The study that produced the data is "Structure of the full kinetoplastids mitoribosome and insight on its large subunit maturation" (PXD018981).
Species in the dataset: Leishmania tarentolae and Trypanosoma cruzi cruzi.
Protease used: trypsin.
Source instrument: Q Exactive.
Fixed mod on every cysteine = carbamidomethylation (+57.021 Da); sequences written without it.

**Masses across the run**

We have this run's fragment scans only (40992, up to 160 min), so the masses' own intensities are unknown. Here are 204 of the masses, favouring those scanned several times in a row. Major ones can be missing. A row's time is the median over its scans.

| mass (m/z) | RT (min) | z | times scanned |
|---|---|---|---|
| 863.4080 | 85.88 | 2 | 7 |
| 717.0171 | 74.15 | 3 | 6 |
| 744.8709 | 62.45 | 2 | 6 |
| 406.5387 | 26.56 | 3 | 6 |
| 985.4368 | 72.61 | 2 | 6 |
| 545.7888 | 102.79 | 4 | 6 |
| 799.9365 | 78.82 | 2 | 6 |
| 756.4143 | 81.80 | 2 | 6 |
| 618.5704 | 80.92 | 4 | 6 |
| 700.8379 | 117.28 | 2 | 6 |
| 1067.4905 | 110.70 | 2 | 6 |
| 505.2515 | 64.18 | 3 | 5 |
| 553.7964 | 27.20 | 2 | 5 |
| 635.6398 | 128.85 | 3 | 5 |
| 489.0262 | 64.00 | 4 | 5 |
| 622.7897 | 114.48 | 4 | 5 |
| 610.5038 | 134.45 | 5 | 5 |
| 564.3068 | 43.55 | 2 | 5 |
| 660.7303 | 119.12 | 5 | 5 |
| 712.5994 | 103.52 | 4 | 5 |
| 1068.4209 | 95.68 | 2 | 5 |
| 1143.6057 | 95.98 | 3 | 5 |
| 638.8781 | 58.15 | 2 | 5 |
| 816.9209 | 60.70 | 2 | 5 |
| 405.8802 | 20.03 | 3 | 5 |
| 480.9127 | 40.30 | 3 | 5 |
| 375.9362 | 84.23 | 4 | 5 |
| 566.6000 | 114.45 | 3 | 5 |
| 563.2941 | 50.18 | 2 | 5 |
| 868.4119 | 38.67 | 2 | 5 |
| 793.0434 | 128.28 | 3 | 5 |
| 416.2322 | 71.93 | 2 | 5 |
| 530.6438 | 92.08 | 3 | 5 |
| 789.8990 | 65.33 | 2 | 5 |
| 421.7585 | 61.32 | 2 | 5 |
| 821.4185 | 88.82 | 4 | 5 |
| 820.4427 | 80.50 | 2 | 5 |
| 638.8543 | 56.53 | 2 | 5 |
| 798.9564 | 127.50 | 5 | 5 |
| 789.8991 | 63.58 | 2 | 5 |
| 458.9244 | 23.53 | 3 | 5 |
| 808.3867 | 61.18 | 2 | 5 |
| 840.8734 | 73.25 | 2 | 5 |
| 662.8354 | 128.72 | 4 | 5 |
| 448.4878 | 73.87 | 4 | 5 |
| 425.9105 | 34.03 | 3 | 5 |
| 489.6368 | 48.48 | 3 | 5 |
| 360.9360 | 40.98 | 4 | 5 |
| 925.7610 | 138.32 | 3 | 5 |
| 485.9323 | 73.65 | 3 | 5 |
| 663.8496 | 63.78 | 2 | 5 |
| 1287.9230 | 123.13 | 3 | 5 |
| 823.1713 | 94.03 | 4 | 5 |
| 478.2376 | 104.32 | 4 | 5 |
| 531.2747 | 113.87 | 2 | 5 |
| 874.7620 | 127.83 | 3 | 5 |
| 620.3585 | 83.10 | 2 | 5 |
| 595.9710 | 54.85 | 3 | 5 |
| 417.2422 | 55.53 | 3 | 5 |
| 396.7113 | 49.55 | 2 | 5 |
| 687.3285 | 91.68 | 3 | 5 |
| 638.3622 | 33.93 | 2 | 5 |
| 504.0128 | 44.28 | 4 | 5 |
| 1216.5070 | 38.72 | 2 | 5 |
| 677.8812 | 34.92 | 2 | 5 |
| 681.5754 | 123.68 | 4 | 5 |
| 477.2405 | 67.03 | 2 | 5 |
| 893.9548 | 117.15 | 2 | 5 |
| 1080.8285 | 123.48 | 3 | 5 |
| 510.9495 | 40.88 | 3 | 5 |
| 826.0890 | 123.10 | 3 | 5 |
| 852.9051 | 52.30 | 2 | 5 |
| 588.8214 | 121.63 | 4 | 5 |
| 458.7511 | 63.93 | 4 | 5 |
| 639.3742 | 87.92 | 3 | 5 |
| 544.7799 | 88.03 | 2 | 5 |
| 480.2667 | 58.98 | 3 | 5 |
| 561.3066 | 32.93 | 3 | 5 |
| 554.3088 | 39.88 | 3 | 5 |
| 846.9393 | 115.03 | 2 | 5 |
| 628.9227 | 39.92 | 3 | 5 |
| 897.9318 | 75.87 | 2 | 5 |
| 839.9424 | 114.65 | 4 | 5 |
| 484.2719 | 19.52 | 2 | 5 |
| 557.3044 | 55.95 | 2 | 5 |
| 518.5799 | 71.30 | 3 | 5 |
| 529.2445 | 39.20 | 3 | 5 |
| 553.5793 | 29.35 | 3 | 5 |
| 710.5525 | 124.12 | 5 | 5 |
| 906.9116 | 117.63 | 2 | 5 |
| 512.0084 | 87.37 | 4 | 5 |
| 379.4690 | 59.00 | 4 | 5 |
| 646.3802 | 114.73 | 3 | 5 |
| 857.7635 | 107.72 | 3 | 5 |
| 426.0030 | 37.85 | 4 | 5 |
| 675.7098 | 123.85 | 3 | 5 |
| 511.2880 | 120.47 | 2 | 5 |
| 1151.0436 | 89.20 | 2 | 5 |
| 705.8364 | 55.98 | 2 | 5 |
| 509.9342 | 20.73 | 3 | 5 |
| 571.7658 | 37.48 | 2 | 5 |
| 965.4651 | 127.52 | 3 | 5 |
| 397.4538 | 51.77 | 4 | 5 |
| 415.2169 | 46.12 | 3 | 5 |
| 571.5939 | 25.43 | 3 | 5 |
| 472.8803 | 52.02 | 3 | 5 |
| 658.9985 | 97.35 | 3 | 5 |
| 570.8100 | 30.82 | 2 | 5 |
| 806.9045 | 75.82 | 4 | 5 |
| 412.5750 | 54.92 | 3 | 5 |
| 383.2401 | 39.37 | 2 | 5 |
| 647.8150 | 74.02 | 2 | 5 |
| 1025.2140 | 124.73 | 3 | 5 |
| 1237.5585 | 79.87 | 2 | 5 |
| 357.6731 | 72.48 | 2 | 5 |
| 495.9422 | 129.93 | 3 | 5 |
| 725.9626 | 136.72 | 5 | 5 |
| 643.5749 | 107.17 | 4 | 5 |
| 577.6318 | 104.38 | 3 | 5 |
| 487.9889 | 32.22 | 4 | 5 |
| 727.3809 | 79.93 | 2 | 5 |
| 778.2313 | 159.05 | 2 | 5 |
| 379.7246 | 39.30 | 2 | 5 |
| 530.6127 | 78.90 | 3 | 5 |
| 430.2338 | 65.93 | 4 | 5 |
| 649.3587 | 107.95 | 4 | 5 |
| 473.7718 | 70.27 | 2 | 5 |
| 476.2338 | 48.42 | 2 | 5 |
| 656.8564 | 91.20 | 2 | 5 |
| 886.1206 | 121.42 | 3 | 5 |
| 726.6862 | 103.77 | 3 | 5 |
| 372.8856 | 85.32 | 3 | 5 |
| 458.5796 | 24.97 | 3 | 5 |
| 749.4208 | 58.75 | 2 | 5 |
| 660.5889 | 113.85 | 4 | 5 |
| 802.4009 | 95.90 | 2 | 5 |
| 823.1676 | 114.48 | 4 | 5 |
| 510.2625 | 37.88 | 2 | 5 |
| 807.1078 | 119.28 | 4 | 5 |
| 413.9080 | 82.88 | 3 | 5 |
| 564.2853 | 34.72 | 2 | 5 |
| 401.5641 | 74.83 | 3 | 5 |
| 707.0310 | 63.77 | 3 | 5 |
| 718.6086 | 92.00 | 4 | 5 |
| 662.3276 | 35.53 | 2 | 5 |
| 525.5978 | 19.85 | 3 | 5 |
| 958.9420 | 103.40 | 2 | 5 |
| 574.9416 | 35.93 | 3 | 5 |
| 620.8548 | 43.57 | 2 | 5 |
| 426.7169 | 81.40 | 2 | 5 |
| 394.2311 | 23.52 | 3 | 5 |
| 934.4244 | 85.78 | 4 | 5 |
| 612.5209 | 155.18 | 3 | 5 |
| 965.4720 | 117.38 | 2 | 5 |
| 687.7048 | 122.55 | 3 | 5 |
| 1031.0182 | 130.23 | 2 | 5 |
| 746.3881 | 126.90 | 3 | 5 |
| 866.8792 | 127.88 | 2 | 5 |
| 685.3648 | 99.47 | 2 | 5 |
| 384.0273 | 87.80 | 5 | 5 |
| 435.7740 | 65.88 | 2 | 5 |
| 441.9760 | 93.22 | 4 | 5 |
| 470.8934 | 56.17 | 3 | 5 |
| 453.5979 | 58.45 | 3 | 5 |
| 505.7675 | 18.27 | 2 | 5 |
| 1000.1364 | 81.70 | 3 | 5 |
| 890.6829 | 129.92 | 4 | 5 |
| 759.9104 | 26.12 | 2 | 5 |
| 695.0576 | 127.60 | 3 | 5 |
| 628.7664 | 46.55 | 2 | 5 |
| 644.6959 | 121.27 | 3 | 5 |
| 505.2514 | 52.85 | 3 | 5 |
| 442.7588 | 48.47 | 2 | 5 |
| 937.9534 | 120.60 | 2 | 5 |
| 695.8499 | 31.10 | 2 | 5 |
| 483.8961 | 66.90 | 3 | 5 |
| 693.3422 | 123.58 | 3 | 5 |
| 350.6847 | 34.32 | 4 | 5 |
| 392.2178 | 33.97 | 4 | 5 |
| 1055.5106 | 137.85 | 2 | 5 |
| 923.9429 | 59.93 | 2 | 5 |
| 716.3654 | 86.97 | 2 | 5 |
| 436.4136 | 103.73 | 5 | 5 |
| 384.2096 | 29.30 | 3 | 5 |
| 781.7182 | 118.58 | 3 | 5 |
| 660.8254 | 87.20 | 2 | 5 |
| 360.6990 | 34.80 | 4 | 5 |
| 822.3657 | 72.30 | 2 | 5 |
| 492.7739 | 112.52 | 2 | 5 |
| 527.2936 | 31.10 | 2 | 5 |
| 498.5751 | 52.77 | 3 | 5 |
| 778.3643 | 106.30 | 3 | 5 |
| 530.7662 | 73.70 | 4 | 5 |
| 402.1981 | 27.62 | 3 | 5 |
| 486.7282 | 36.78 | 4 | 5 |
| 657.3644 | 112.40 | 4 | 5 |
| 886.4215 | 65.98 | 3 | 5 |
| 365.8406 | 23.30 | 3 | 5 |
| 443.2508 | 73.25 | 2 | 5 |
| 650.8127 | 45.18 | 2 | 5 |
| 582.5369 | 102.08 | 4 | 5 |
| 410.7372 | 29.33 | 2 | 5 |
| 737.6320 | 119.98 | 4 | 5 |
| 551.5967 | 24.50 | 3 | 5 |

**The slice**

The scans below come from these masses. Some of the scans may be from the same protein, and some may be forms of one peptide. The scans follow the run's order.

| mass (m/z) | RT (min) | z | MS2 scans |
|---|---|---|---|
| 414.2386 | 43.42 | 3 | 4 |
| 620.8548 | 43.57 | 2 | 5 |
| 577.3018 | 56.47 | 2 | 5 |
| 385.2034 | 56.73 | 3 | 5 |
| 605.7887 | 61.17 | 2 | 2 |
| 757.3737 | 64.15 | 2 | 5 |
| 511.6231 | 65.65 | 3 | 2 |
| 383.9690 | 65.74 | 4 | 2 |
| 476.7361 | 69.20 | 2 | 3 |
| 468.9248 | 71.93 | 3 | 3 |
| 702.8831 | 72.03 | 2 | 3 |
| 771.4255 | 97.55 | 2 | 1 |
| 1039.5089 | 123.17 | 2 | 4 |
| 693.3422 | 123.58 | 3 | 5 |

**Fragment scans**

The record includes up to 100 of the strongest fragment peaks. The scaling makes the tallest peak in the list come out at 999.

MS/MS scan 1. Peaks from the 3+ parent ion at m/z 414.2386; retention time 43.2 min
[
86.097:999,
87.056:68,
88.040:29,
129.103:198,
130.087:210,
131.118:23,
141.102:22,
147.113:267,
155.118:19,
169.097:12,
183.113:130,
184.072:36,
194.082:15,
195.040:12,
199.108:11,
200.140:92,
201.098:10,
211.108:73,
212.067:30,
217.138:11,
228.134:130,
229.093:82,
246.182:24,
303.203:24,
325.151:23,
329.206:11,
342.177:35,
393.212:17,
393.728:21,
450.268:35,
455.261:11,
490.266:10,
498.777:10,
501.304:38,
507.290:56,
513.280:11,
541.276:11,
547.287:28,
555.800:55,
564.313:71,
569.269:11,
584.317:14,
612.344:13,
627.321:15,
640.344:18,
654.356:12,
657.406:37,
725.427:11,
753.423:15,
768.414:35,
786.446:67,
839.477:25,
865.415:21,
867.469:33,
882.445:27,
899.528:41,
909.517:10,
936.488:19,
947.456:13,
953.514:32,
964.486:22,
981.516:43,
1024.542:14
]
Proposed peptide: LNNLERPTGVK - 99%
Protein: Ribosomal protein S6 (LtaPh_3404400, A0A640KX95)
Peak identities: 86.097 -> imm L/I, 87.056 -> imm N, 129.103 -> y1-H2O, 130.087 -> y1-NH3, 147.113 -> y1, 199.108 -> internal-PT, 200.140 -> a2, 201.098 -> internal-NN-CO, 211.108 -> b2-NH3, 228.134 -> b2, 229.093 -> internal-NN, 246.182 -> y2, 303.203 -> y3, 325.151 -> b3-NH3, 329.206 -> y6^2, 342.177 -> b3, 393.728 -> y7^2, 450.268 -> y8^2, 455.261 -> b4, 498.777 -> y9-NH3^2, 501.304 -> y5, 507.290 -> y9^2, 513.280 -> internal-NLER, 555.800 -> y10-NH3^2, 564.313 -> y10^2, 657.406 -> y6, 786.446 -> y7, 899.528 -> y8

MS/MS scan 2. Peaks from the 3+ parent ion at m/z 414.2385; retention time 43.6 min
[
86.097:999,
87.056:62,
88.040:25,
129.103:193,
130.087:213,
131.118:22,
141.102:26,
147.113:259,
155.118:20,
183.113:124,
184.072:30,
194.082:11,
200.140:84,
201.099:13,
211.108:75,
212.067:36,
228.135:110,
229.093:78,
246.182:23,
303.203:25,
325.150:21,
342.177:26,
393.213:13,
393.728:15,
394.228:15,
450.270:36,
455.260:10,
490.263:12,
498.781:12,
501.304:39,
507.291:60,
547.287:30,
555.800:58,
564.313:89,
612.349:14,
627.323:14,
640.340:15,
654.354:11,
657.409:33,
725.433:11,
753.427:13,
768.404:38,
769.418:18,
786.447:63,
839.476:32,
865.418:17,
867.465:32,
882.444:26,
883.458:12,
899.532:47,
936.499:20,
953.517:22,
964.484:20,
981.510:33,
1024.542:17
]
Same precursor as scan 1 and at about the same time. Shared peaks include scan 1's y5, y6, y7, y7^2, y8, y8^2, y9^2 and y10^2.
Proposed peptide: LNNLERPTGVK - 99%
Protein: Ribosomal protein S6 (LtaPh_3404400, A0A640KX95)
Peak identities: 86.097 -> imm L/I, 87.056 -> imm N, 129.103 -> y1-H2O, 130.087 -> y1-NH3, 147.113 -> y1, 200.140 -> a2, 201.099 -> internal-NN-CO, 211.108 -> b2-NH3, 228.135 -> b2, 229.093 -> internal-NN, 246.182 -> y2, 303.203 -> y3, 325.150 -> b3-NH3, 342.177 -> b3, 393.728 -> y7^2, 450.270 -> y8^2, 455.260 -> b4, 498.781 -> y9-NH3^2, 501.304 -> y5, 507.291 -> y9^2, 555.800 -> y10-NH3^2, 564.313 -> y10^2, 657.409 -> y6, 769.418 -> y7-NH3, 786.447 -> y7, 899.532 -> y8

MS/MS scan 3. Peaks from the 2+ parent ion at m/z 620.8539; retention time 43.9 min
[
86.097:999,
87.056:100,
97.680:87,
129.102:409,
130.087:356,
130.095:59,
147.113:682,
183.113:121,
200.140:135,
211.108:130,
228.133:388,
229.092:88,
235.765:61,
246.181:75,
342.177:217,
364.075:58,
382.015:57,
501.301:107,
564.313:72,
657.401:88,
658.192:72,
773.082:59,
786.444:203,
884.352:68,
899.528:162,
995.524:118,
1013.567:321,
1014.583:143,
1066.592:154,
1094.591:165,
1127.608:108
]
The same neutral mass as scan 2, in a different charge state and at about the same time. The peaks in common include scan 2's b3, y1, y2, y5, y6, y7, y8 and y10^2.
Proposed peptide: LNNLERPTGVK - 99%
Protein: Ribosomal protein S6 (LtaPh_3404400, A0A640KX95)
Peak identities: 86.097 -> imm L/I, 87.056 -> imm N, 129.102 -> y1-H2O, 130.087 -> y1-NH3, 147.113 -> y1, 200.140 -> a2, 211.108 -> b2-NH3, 228.133 -> b2, 229.092 -> internal-NN, 246.181 -> y2, 342.177 -> b3, 501.301 -> y5, 564.313 -> y10^2, 657.401 -> y6, 786.444 -> y7, 899.528 -> y8, 995.524 -> b9, 1013.567 -> y9, 1066.592 -> a10, 1094.591 -> b10, 1127.608 -> y10

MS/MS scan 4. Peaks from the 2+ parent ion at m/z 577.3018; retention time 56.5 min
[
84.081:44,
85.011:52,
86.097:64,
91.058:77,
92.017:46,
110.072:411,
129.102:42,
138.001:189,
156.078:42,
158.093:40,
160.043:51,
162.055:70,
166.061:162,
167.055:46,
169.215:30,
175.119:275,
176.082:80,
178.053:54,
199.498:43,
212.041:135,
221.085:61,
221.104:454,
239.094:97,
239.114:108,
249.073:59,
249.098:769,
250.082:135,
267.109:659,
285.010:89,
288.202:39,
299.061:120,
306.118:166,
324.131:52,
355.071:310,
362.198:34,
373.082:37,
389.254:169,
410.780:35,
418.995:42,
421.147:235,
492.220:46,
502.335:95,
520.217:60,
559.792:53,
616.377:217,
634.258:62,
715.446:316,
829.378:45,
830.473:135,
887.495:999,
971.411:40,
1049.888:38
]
Proposed peptide: EHGDVNITLR - 99%
Protein: Ribosomal protein S6 (LtaPh_3404400, A0A640KX95)
Peak identities: 86.097 -> imm L/I, 110.072 -> imm H, 158.093 -> y1-NH3, 175.119 -> y1, 239.114 -> a2, 249.098 -> b2-H2O, 267.109 -> b2, 288.202 -> y2, 306.118 -> b3-H2O, 324.131 -> b3, 389.254 -> y3, 421.147 -> b4-H2O, 502.335 -> y4, 520.217 -> b5-H2O, 616.377 -> y5, 634.258 -> b6-H2O, 715.446 -> y6, 830.473 -> y7, 887.495 -> y8

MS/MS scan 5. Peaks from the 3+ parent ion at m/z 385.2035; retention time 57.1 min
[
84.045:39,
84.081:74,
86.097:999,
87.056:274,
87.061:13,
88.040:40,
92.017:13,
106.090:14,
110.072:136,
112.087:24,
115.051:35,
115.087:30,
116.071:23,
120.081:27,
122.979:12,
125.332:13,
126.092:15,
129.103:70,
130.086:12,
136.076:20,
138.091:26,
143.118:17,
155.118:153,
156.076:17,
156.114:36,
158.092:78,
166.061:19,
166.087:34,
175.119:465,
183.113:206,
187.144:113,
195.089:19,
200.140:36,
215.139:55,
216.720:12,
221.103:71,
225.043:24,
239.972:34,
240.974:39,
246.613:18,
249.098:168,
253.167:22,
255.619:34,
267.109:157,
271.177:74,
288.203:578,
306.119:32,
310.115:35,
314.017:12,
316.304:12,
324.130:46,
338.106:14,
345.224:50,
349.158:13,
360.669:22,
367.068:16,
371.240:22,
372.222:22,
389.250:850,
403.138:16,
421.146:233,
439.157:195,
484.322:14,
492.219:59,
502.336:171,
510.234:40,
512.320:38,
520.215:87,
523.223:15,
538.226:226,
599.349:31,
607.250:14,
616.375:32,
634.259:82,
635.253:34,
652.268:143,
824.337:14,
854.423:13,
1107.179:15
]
Same neutral mass as scan 4, at another charge. Recurring here: scan 4's b2, b3, y1, y2, y3, y4 and y5.
Proposed peptide: EHGDVNITLR - 99%
Protein: Ribosomal protein S6 (LtaPh_3404400, A0A640KX95)
Peak identities: 84.045 -> imm E-H2O, 86.097 -> imm L/I, 87.056 -> imm N, 88.040 -> imm D, 110.072 -> imm H, 112.087 -> imm R-NH3, 158.092 -> y1-NH3, 175.119 -> y1, 187.144 -> internal-IT-CO, 195.089 -> internal-HG, 215.139 -> internal-IT, 249.098 -> b2-H2O, 267.109 -> b2, 271.177 -> y2-NH3, 288.203 -> y2, 306.119 -> b3-H2O, 310.115 -> internal-HGD, 324.130 -> b3, 371.240 -> y3-H2O, 372.222 -> y3-NH3, 389.250 -> y3, 421.146 -> b4-H2O, 439.157 -> b4, 484.322 -> y4-H2O, 502.336 -> y4, 510.234 -> a5, 520.215 -> b5-H2O, 538.226 -> b5, 599.349 -> y5-NH3, 616.375 -> y5, 634.259 -> b6-H2O, 652.268 -> b6

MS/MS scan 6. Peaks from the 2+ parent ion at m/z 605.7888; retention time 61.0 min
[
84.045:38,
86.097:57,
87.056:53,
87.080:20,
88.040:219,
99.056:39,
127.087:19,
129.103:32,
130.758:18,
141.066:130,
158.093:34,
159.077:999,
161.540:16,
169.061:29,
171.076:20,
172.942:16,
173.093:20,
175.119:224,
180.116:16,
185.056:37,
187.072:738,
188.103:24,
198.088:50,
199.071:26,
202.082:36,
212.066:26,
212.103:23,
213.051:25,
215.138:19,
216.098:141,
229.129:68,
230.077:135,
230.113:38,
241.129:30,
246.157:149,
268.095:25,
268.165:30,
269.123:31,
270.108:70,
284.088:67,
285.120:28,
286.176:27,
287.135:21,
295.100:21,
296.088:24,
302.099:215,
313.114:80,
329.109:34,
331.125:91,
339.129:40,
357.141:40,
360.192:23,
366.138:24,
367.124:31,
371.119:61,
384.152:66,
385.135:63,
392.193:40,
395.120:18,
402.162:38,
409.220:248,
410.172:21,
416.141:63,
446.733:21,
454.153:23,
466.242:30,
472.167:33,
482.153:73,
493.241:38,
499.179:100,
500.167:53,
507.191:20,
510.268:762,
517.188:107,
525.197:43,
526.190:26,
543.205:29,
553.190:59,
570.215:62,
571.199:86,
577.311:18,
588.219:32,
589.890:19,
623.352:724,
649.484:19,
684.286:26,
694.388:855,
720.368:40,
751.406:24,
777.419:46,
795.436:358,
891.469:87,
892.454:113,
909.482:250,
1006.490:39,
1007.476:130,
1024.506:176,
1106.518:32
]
Proposed peptide: DADNTAITYAR - 99%
Protein: Ribosomal protein S6 (LtaPh_3404400, A0A640KX95)
Peak identities: 86.097 -> imm L/I, 87.056 -> imm N, 88.040 -> a1, 158.093 -> y1-NH3, 159.077 -> a2, 169.061 -> b2-H2O, 173.093 -> internal-TA, 175.119 -> y1, 187.072 -> b2, 188.103 -> internal-NT-CO, 198.088 -> internal-NT-H2O, 202.082 -> internal-DN-CO, 215.138 -> internal-IT, 216.098 -> internal-NT, 229.129 -> y2-NH3, 230.077 -> internal-DN, 246.157 -> y2, 268.165 -> internal-TAI-H2O, 269.123 -> internal-NTA-H2O, 284.088 -> b3-H2O, 286.176 -> internal-TAI, 287.135 -> internal-NTA, 302.099 -> b3, 313.114 -> internal-DNT-H2O, 331.125 -> internal-DNT, 392.193 -> y3-NH3, 402.162 -> internal-ADNT, 409.220 -> y3, 416.141 -> b4, 446.733 -> y8-NH3^2, 493.241 -> y4-NH3, 499.179 -> b5-H2O, 500.167 -> b5-NH3, 510.268 -> y4, 517.188 -> b5, 570.215 -> b6-H2O, 571.199 -> b6-NH3, 623.352 -> y5, 684.286 -> b7-NH3, 694.388 -> y6, 777.419 -> y7-H2O, 795.436 -> y7, 891.469 -> y8-H2O, 892.454 -> y8-NH3, 909.482 -> y8, 1006.490 -> y9-H2O, 1007.476 -> y9-NH3, 1024.506 -> y9

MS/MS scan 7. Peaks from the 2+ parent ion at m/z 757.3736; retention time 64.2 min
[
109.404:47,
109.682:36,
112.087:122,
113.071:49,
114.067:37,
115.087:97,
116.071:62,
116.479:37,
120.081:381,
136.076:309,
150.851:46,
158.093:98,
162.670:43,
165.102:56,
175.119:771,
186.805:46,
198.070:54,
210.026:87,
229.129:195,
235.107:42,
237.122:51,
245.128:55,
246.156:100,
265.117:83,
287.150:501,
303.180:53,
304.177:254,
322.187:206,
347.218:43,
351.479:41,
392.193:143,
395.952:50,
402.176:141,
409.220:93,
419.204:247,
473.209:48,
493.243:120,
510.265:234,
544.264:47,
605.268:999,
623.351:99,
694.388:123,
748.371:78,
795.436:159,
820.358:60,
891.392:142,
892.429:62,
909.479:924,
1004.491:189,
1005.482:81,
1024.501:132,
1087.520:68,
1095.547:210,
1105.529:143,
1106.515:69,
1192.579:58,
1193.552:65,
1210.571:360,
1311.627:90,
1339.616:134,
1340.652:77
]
Relative to scan 6, the neutral mass is about 303.17 Da heavier. Recurring here: that scan's y2, y3, y4, y5, y6, y7, y8 and y9. Moved by the same mass: that scan's b3 to 605.268 (b5 here), b5 to 820.358 (b7 here).
Proposed peptide: FRDADNTAITYAR - 99%
Protein: Ribosomal protein S6 (LtaPh_3404400, A0A640KX95)
Peak identities: 112.087 -> imm R-NH3, 120.081 -> imm F, 136.076 -> imm Y, 158.093 -> y1-NH3, 175.119 -> y1, 229.129 -> y2-NH3, 235.107 -> internal-YA, 237.122 -> internal-TY-CO, 246.156 -> y2, 265.117 -> internal-TY, 287.150 -> b2-NH3, 304.177 -> b2, 392.193 -> y3-NH3, 402.176 -> b3-NH3, 409.220 -> y3, 419.204 -> b3, 473.209 -> b4-NH3, 493.243 -> y4-NH3, 510.265 -> y4, 544.264 -> b10-H2O^2, 605.268 -> b5, 623.351 -> y5, 694.388 -> y6, 748.371 -> precursor-H2O^2, 795.436 -> y7, 820.358 -> b7, 891.392 -> b8, 909.479 -> y8, 1024.501 -> y9, 1087.520 -> b10-H2O, 1095.547 -> y10, 1105.529 -> b10, 1193.552 -> y11-NH3, 1210.571 -> y11, 1311.627 -> a12, 1339.616 -> b12

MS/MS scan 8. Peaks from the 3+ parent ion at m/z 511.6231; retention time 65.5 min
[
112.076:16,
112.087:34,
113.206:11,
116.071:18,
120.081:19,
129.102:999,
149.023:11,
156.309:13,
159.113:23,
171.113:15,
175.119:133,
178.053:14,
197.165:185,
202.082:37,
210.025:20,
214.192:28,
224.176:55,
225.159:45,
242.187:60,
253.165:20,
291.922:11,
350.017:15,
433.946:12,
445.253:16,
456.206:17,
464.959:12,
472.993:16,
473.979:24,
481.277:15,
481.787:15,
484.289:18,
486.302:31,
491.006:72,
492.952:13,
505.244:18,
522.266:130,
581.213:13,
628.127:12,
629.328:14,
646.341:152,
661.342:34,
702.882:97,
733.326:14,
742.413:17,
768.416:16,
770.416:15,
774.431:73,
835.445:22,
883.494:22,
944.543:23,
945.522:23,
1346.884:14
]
Proposed peptide: KLSNEGILRPYSR - 99%
Protein: Ribosomal protein S6 (LtaPh_3404400, A0A640KX95)
Peak identities: 112.087 -> imm R-NH3, 175.119 -> y1, 214.192 -> a2, 224.176 -> b2-H2O, 225.159 -> b2-NH3, 242.187 -> b2, 481.277 -> y8^2, 505.244 -> y4-NH3, 522.266 -> y4, 629.328 -> b6, 646.341 -> y11^2, 661.342 -> y5-NH3, 702.882 -> y12^2, 742.413 -> b7, 774.431 -> y6-NH3, 944.543 -> y8-NH3

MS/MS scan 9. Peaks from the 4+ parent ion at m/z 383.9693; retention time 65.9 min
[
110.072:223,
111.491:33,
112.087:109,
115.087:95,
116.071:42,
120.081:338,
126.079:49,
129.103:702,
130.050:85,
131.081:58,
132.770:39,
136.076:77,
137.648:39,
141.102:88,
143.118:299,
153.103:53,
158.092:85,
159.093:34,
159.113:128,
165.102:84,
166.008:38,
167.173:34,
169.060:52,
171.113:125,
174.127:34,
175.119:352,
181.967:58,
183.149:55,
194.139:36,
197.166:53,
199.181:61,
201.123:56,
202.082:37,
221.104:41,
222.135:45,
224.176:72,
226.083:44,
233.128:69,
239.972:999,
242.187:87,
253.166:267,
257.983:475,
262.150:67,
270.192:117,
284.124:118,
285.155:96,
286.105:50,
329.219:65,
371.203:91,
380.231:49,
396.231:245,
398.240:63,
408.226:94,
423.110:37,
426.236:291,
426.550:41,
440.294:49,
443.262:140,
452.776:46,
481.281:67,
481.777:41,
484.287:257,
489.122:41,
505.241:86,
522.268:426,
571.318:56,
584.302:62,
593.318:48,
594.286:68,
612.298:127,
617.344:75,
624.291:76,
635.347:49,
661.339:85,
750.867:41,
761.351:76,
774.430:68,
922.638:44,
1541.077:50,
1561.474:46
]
Same neutral mass as scan 8, at another charge and at about the same time. Shared peaks include scan 8's b2, y1, y4 and y8^2.
Proposed peptide: KLSNEGILRPYSR - 99%
Protein: Ribosomal protein S6 (LtaPh_3404400, A0A640KX95)
Peak identities: 112.087 -> imm R-NH3, 136.076 -> imm Y, 158.092 -> y1-NH3, 175.119 -> y1, 222.135 -> b4^2, 224.176 -> b2-H2O, 242.187 -> b2, 262.150 -> y2, 329.219 -> b3, 396.231 -> y6^2, 426.236 -> b4-NH3, 443.262 -> b4, 452.776 -> y7^2, 481.281 -> y8^2, 505.241 -> y4-NH3, 522.268 -> y4, 612.298 -> b6-NH3, 661.339 -> y5-NH3, 774.430 -> y6-NH3

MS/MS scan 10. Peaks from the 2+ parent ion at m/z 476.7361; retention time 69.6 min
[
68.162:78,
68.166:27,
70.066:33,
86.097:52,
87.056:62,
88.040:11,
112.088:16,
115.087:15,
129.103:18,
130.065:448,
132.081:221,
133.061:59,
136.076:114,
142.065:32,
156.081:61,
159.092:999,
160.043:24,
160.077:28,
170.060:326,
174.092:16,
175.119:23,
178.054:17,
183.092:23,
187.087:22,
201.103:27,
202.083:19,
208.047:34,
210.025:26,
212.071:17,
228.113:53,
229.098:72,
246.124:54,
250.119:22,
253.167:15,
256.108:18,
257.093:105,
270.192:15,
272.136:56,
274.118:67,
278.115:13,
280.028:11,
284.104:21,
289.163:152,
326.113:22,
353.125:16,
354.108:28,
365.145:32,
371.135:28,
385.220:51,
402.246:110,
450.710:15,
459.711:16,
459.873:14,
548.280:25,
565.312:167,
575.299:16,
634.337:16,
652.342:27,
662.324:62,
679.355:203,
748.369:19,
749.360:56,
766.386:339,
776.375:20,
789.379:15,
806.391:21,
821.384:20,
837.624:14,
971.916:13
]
Proposed peptide: WSNYLRN - 99%
Protein: Ribosomal protein S6 (LtaPh_3404400, A0A640KX95)
Peak identities: 86.097 -> imm L/I, 87.056 -> imm N, 112.088 -> imm R-NH3, 133.061 -> y1, 136.076 -> imm Y, 159.092 -> imm W, 202.083 -> internal-SN, 246.124 -> a2, 250.119 -> internal-NY-CO, 256.108 -> b2-H2O, 270.192 -> internal-LR, 272.136 -> y2-NH3, 274.118 -> b2, 278.115 -> internal-NY, 289.163 -> y2, 365.145 -> internal-SNY, 371.135 -> b3-NH3, 385.220 -> y3-NH3, 402.246 -> y3, 548.280 -> y4-NH3, 565.312 -> y4, 662.324 -> y5-NH3, 679.355 -> y5, 748.369 -> y6-H2O, 749.360 -> y6-NH3, 766.386 -> y6

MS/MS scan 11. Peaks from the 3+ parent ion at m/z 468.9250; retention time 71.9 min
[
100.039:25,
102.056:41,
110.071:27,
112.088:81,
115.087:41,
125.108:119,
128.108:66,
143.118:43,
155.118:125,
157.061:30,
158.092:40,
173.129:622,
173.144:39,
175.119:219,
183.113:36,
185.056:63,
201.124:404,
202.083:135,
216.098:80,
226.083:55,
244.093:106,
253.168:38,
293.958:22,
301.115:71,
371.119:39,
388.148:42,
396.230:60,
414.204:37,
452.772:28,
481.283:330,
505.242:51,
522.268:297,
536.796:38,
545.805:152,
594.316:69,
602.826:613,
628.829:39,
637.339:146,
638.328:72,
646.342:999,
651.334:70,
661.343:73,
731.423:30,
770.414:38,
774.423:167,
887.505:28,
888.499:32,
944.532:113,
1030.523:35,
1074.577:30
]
Compared with scan 8, the neutral mass is about 128.09 Da lighter. The peaks in common include scan 8's y1, y4, y8^2 and y11^2.
Proposed peptide: LSNEGILRPYSR - 99%
Protein: Ribosomal protein S6 (LtaPh_3404400, A0A640KX95)
Peak identities: 102.056 -> imm E, 112.088 -> imm R-NH3, 158.092 -> y1-NH3, 173.129 -> a2, 175.119 -> y1, 183.113 -> b2-H2O, 201.124 -> b2, 202.083 -> internal-SN, 216.098 -> internal-NE-CO, 226.083 -> internal-NE-H2O, 244.093 -> internal-NE, 301.115 -> internal-NEG, 388.148 -> internal-SNEG, 396.230 -> y6^2, 452.772 -> y7^2, 481.283 -> y8^2, 505.242 -> y4-NH3, 522.268 -> y4, 536.796 -> y9-H2O^2, 545.805 -> y9^2, 594.316 -> y10-NH3^2, 602.826 -> y10^2, 637.339 -> y11-H2O^2, 646.342 -> y11^2, 661.343 -> y5-NH3, 774.423 -> y6-NH3, 887.505 -> y7-NH3, 944.532 -> y8-NH3

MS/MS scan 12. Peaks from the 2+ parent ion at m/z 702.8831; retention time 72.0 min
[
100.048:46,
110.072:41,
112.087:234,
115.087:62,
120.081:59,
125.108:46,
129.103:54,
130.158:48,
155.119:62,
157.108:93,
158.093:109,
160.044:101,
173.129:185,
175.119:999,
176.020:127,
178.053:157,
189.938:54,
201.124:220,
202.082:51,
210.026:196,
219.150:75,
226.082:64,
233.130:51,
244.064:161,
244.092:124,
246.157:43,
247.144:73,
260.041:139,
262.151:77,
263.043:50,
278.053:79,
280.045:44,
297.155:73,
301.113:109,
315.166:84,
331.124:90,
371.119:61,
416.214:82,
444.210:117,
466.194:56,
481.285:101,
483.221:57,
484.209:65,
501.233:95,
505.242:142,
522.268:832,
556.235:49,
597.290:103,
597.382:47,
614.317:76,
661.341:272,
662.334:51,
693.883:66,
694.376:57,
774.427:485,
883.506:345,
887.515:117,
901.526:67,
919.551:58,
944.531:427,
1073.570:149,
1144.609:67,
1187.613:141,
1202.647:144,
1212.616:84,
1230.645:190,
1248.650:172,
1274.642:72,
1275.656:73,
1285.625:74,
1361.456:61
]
Same neutral mass as scan 11, at another charge and at about the same time. Recurring here: that scan's b2, y1, y4 and y8^2.
Proposed peptide: LSNEGILRPYSR - 99%
Protein: Ribosomal protein S6 (LtaPh_3404400, A0A640KX95)
Peak identities: 112.087 -> imm R-NH3, 157.108 -> y1-H2O, 158.093 -> y1-NH3, 173.129 -> a2, 175.119 -> y1, 201.124 -> b2, 202.082 -> internal-SN, 226.082 -> internal-NE-H2O, 244.092 -> internal-NE, 262.151 -> y2, 297.155 -> b3-H2O, 301.113 -> internal-NEG, 315.166 -> b3, 331.124 -> internal-SNE, 416.214 -> a4, 444.210 -> b4, 481.285 -> y8^2, 483.221 -> b5-H2O, 484.209 -> b5-NH3, 501.233 -> b5, 505.242 -> y4-NH3, 522.268 -> y4, 597.290 -> b6-NH3, 614.317 -> b6, 661.341 -> y5-NH3, 693.883 -> precursor-H2O^2, 694.376 -> precursor-NH3^2, 774.427 -> y6-NH3, 883.506 -> b8, 887.515 -> y7-NH3, 944.531 -> y8-NH3, 1073.570 -> y9-NH3, 1187.613 -> y10-NH3, 1202.647 -> a11, 1230.645 -> b11, 1274.642 -> y11-NH3, 1275.656 -> y11-NH3 isotope

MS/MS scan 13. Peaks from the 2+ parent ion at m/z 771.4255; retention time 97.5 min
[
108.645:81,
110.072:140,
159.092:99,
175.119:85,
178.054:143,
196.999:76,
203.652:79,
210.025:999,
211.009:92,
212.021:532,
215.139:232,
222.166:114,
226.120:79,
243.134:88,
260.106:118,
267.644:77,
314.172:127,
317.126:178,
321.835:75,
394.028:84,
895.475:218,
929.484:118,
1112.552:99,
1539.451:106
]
Proposed peptide: EIAVSIYNHGGLIR - 90%
Protein: Ribosomal protein S6 (LtaPh_3404400, A0A640KX95)
Peak identities: 110.072 -> imm H, 175.119 -> y1, 215.139 -> a2, 243.134 -> b2, 314.172 -> b3, 929.484 -> y8

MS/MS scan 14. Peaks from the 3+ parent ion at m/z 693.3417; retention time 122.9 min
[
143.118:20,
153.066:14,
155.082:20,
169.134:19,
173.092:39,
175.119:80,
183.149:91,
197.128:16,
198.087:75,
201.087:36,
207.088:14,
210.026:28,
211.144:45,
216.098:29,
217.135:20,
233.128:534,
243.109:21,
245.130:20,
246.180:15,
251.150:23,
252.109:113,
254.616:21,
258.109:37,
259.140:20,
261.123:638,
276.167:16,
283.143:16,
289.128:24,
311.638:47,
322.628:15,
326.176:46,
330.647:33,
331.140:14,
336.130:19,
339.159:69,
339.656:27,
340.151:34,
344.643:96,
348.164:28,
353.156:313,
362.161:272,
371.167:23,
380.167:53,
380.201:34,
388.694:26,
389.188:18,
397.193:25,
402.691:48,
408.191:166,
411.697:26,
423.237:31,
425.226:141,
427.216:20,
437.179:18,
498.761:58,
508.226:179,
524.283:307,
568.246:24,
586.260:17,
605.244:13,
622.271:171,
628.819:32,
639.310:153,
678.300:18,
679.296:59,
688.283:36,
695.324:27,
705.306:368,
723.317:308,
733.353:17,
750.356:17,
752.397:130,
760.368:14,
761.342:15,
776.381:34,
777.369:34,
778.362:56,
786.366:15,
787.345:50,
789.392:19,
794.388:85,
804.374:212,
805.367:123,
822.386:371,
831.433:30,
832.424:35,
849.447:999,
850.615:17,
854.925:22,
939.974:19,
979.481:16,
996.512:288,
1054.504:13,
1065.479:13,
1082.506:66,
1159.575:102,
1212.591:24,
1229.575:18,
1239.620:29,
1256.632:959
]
Proposed peptide: HNQQNTVPYFPLDTFTR - 99%
Protein: Ribosomal protein S6 (LtaPh_3404400, A0A640KX95)
Peak identities: 169.134 -> internal-VP-CO, 175.119 -> y1, 183.149 -> internal-PL-CO, 197.128 -> internal-VP, 198.087 -> internal-NT-H2O, 211.144 -> internal-PL, 216.098 -> internal-NT, 217.135 -> internal-FP-CO, 233.128 -> internal-PY-CO, 243.109 -> internal-NQ, 245.130 -> internal-FP, 252.109 -> b2, 254.616 -> b4^2, 259.140 -> y2-NH3, 261.123 -> internal-PY, 276.167 -> y2, 311.638 -> b5^2, 353.156 -> b6-H2O^2, 362.161 -> b6^2, 371.167 -> internal-NQQ, 380.167 -> b3, 402.691 -> b7-H2O^2, 408.191 -> internal-PYF, 411.697 -> b7^2, 423.237 -> y3, 425.226 -> y7^2, 427.216 -> internal-PLDT, 498.761 -> y8^2, 508.226 -> b4, 524.283 -> y4, 605.244 -> b5-NH3, 622.271 -> b5, 628.819 -> y10^2, 639.310 -> y5, 695.324 -> a6, 705.306 -> b6-H2O, 723.317 -> b6, 733.353 -> internal-PYFPLD, 752.397 -> y6, 794.388 -> a7, 804.374 -> b7-H2O, 805.367 -> b7-NH3, 822.386 -> b7, 831.433 -> y7-H2O, 832.424 -> y7-NH3, 849.447 -> y7, 979.481 -> y8-NH3, 996.512 -> y8, 1054.504 -> a9, 1065.479 -> b9-NH3, 1082.506 -> b9, 1159.575 -> y9, 1229.575 -> b10, 1239.620 -> y10-NH3, 1256.632 -> y10

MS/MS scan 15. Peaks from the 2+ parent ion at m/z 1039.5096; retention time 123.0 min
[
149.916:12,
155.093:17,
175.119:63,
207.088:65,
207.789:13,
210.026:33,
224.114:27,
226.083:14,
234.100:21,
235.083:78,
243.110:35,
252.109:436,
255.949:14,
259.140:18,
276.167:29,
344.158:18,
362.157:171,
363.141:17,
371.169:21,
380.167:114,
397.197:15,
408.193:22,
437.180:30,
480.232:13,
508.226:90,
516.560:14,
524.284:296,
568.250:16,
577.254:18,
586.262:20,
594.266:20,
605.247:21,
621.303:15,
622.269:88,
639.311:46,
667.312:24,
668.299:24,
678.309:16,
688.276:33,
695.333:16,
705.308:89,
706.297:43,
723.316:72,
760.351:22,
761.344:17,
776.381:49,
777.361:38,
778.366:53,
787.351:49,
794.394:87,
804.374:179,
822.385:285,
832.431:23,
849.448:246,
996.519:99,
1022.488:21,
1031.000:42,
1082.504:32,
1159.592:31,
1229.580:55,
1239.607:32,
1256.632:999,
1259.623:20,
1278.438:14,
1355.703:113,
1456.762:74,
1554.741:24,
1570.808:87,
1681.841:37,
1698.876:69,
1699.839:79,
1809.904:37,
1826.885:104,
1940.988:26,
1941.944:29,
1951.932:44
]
The same neutral mass as scan 14, in a different charge state and at about the same time. Recurring here: that scan's y1, y2, y4, y5, y7, y8, y9 and y10.
Proposed peptide: HNQQNTVPYFPLDTFTR - 99%
Protein: Ribosomal protein S6 (LtaPh_3404400, A0A640KX95)
Peak identities: 175.119 -> y1, 224.114 -> a2, 234.100 -> b2-H2O, 235.083 -> b2-NH3, 243.110 -> internal-NQ, 252.109 -> b2, 259.140 -> y2-NH3, 276.167 -> y2, 344.158 -> internal-QNT, 362.157 -> b3-H2O, 363.141 -> b3-NH3, 371.169 -> internal-NQQ, 380.167 -> b3, 408.193 -> internal-PYF, 480.232 -> a4, 508.226 -> b4, 524.284 -> y4, 605.247 -> b5-NH3, 621.303 -> y5-H2O, 622.269 -> b5, 639.311 -> y5, 705.308 -> b6-H2O, 706.297 -> b6-NH3, 723.316 -> b6, 794.394 -> a7, 804.374 -> b7-H2O, 822.385 -> b7, 832.431 -> y7-NH3, 849.448 -> y7, 996.519 -> y8, 1031.000 -> precursor-NH3^2, 1082.504 -> b9, 1159.592 -> y9, 1229.580 -> b10, 1239.607 -> y10-NH3, 1256.632 -> y10, 1355.703 -> y11, 1456.762 -> y12, 1554.741 -> b13, 1570.808 -> y13, 1681.841 -> y14-NH3, 1698.876 -> y14, 1809.904 -> y15-NH3, 1826.885 -> y15

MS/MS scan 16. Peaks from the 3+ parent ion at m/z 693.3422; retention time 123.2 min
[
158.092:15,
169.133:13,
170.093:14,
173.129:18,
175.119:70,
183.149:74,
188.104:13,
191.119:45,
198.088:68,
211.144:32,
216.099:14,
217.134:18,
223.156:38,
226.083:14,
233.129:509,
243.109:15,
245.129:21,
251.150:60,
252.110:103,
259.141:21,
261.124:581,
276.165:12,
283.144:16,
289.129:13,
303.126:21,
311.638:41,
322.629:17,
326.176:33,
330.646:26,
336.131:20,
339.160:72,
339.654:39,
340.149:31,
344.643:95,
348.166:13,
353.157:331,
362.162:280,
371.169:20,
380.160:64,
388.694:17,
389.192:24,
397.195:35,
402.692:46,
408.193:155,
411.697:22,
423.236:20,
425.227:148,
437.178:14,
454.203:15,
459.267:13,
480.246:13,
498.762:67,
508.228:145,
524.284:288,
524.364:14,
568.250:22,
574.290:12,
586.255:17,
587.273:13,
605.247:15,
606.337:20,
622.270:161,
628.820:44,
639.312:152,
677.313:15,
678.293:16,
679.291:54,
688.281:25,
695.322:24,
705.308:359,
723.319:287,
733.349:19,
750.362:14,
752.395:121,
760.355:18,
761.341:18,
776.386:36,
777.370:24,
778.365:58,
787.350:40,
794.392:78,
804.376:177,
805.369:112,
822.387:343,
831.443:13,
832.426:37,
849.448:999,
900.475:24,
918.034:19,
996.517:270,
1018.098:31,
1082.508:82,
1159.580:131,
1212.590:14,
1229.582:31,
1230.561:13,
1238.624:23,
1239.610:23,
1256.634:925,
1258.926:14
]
The same neutral mass as scan 15, in a different charge state and at about the same time. Shared peaks include scan 15's y1, y2, y4, y5, y7, y8, y9 and y10.
Proposed peptide: HNQQNTVPYFPLDTFTR - 99%
Protein: Ribosomal protein S6 (LtaPh_3404400, A0A640KX95)
Peak identities: 158.092 -> y1-NH3, 175.119 -> y1, 183.149 -> internal-PL-CO, 188.104 -> internal-NT-CO, 198.088 -> internal-NT-H2O, 211.144 -> internal-PL, 216.099 -> internal-NT, 217.134 -> internal-FP-CO, 233.129 -> internal-PY-CO, 243.109 -> internal-NQ, 245.129 -> internal-FP, 252.110 -> b2, 259.141 -> y2-NH3, 261.124 -> internal-PY, 276.165 -> y2, 303.126 -> b5-NH3^2, 311.638 -> b5^2, 353.157 -> b6-H2O^2, 362.162 -> b6^2, 371.169 -> internal-NQQ, 402.692 -> b7-H2O^2, 408.193 -> internal-PYF, 411.697 -> b7^2, 423.236 -> y3, 425.227 -> y7^2, 498.762 -> y8^2, 508.228 -> b4, 524.284 -> y4, 574.290 -> internal-PLDTF, 605.247 -> b5-NH3, 622.270 -> b5, 628.820 -> y10^2, 639.312 -> y5, 695.322 -> a6, 705.308 -> b6-H2O, 723.319 -> b6, 752.395 -> y6, 794.392 -> a7, 804.376 -> b7-H2O, 822.387 -> b7, 831.443 -> y7-H2O, 832.426 -> y7-NH3, 849.448 -> y7, 996.517 -> y8, 1082.508 -> b9, 1159.580 -> y9, 1229.582 -> b10, 1238.624 -> y10-H2O, 1239.610 -> y10-NH3, 1256.634 -> y10

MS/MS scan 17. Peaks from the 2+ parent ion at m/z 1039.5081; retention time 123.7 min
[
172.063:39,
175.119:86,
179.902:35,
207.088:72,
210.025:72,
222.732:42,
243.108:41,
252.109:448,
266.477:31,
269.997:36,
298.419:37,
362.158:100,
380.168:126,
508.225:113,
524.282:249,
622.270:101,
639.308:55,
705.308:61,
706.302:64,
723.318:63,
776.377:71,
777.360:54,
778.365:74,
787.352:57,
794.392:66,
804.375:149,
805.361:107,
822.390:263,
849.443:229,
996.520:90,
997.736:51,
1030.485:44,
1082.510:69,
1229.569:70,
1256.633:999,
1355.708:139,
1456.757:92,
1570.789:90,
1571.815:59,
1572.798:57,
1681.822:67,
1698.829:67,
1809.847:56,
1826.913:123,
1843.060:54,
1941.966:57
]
The same neutral mass as scan 14, in a different charge state. The peaks in common include that scan's b9, b10, y1, y4, y5, y7, y8 and y10.
Proposed peptide: HNQQNTVPYFPLDTFTR - 99%
Protein: Ribosomal protein S6 (LtaPh_3404400, A0A640KX95)
Peak identities: 175.119 -> y1, 243.108 -> internal-NQ, 252.109 -> b2, 362.158 -> b3-H2O, 380.168 -> b3, 508.225 -> b4, 524.282 -> y4, 622.270 -> b5, 639.308 -> y5, 705.308 -> b6-H2O, 706.302 -> b6-NH3, 723.318 -> b6, 794.392 -> a7, 804.375 -> b7-H2O, 805.361 -> b7-NH3, 822.390 -> b7, 849.443 -> y7, 996.520 -> y8, 1030.485 -> precursor-H2O^2, 1082.510 -> b9, 1229.569 -> b10, 1256.633 -> y10, 1355.708 -> y11, 1456.757 -> y12, 1570.789 -> y13, 1681.822 -> y14-NH3, 1698.829 -> y14, 1826.913 -> y15

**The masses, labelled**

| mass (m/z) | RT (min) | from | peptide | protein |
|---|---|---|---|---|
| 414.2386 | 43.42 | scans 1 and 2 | LNNLERPTGVK | Ribosomal protein S6 (A0A640KX95) |
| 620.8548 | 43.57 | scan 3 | LNNLERPTGVK | Ribosomal protein S6 (A0A640KX95) |
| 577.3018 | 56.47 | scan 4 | EHGDVNITLR | Ribosomal protein S6 (A0A640KX95) |
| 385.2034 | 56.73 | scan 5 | EHGDVNITLR | Ribosomal protein S6 (A0A640KX95) |
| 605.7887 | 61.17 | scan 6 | DADNTAITYAR | Ribosomal protein S6 (A0A640KX95) |
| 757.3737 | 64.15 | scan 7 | FRDADNTAITYAR | Ribosomal protein S6 (A0A640KX95) |
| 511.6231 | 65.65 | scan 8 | KLSNEGILRPYSR | Ribosomal protein S6 (A0A640KX95) |
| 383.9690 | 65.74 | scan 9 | KLSNEGILRPYSR | Ribosomal protein S6 (A0A640KX95) |
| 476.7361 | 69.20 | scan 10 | WSNYLRN | Ribosomal protein S6 (A0A640KX95) |
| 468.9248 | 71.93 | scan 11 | LSNEGILRPYSR | Ribosomal protein S6 (A0A640KX95) |
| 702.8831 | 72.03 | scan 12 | LSNEGILRPYSR | Ribosomal protein S6 (A0A640KX95) |
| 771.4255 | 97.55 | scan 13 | EIAVSIYNHGGLIR | Ribosomal protein S6 (A0A640KX95) |
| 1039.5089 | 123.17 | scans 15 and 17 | HNQQNTVPYFPLDTFTR | Ribosomal protein S6 (A0A640KX95) |
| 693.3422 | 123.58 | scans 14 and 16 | HNQQNTVPYFPLDTFTR | Ribosomal protein S6 (A0A640KX95) |

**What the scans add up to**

- Scans 1, 2, 3, 4, 5, 6, 7, 8, 9, 10, 11, 12, 13, 14, 15, 16 and 17: 9 peptides of Ribosomal protein S6 (LtaPh_3404400, A0A640KX95). These scans cover residues 24-63, 85-122 and 153-159 of its 159 residues.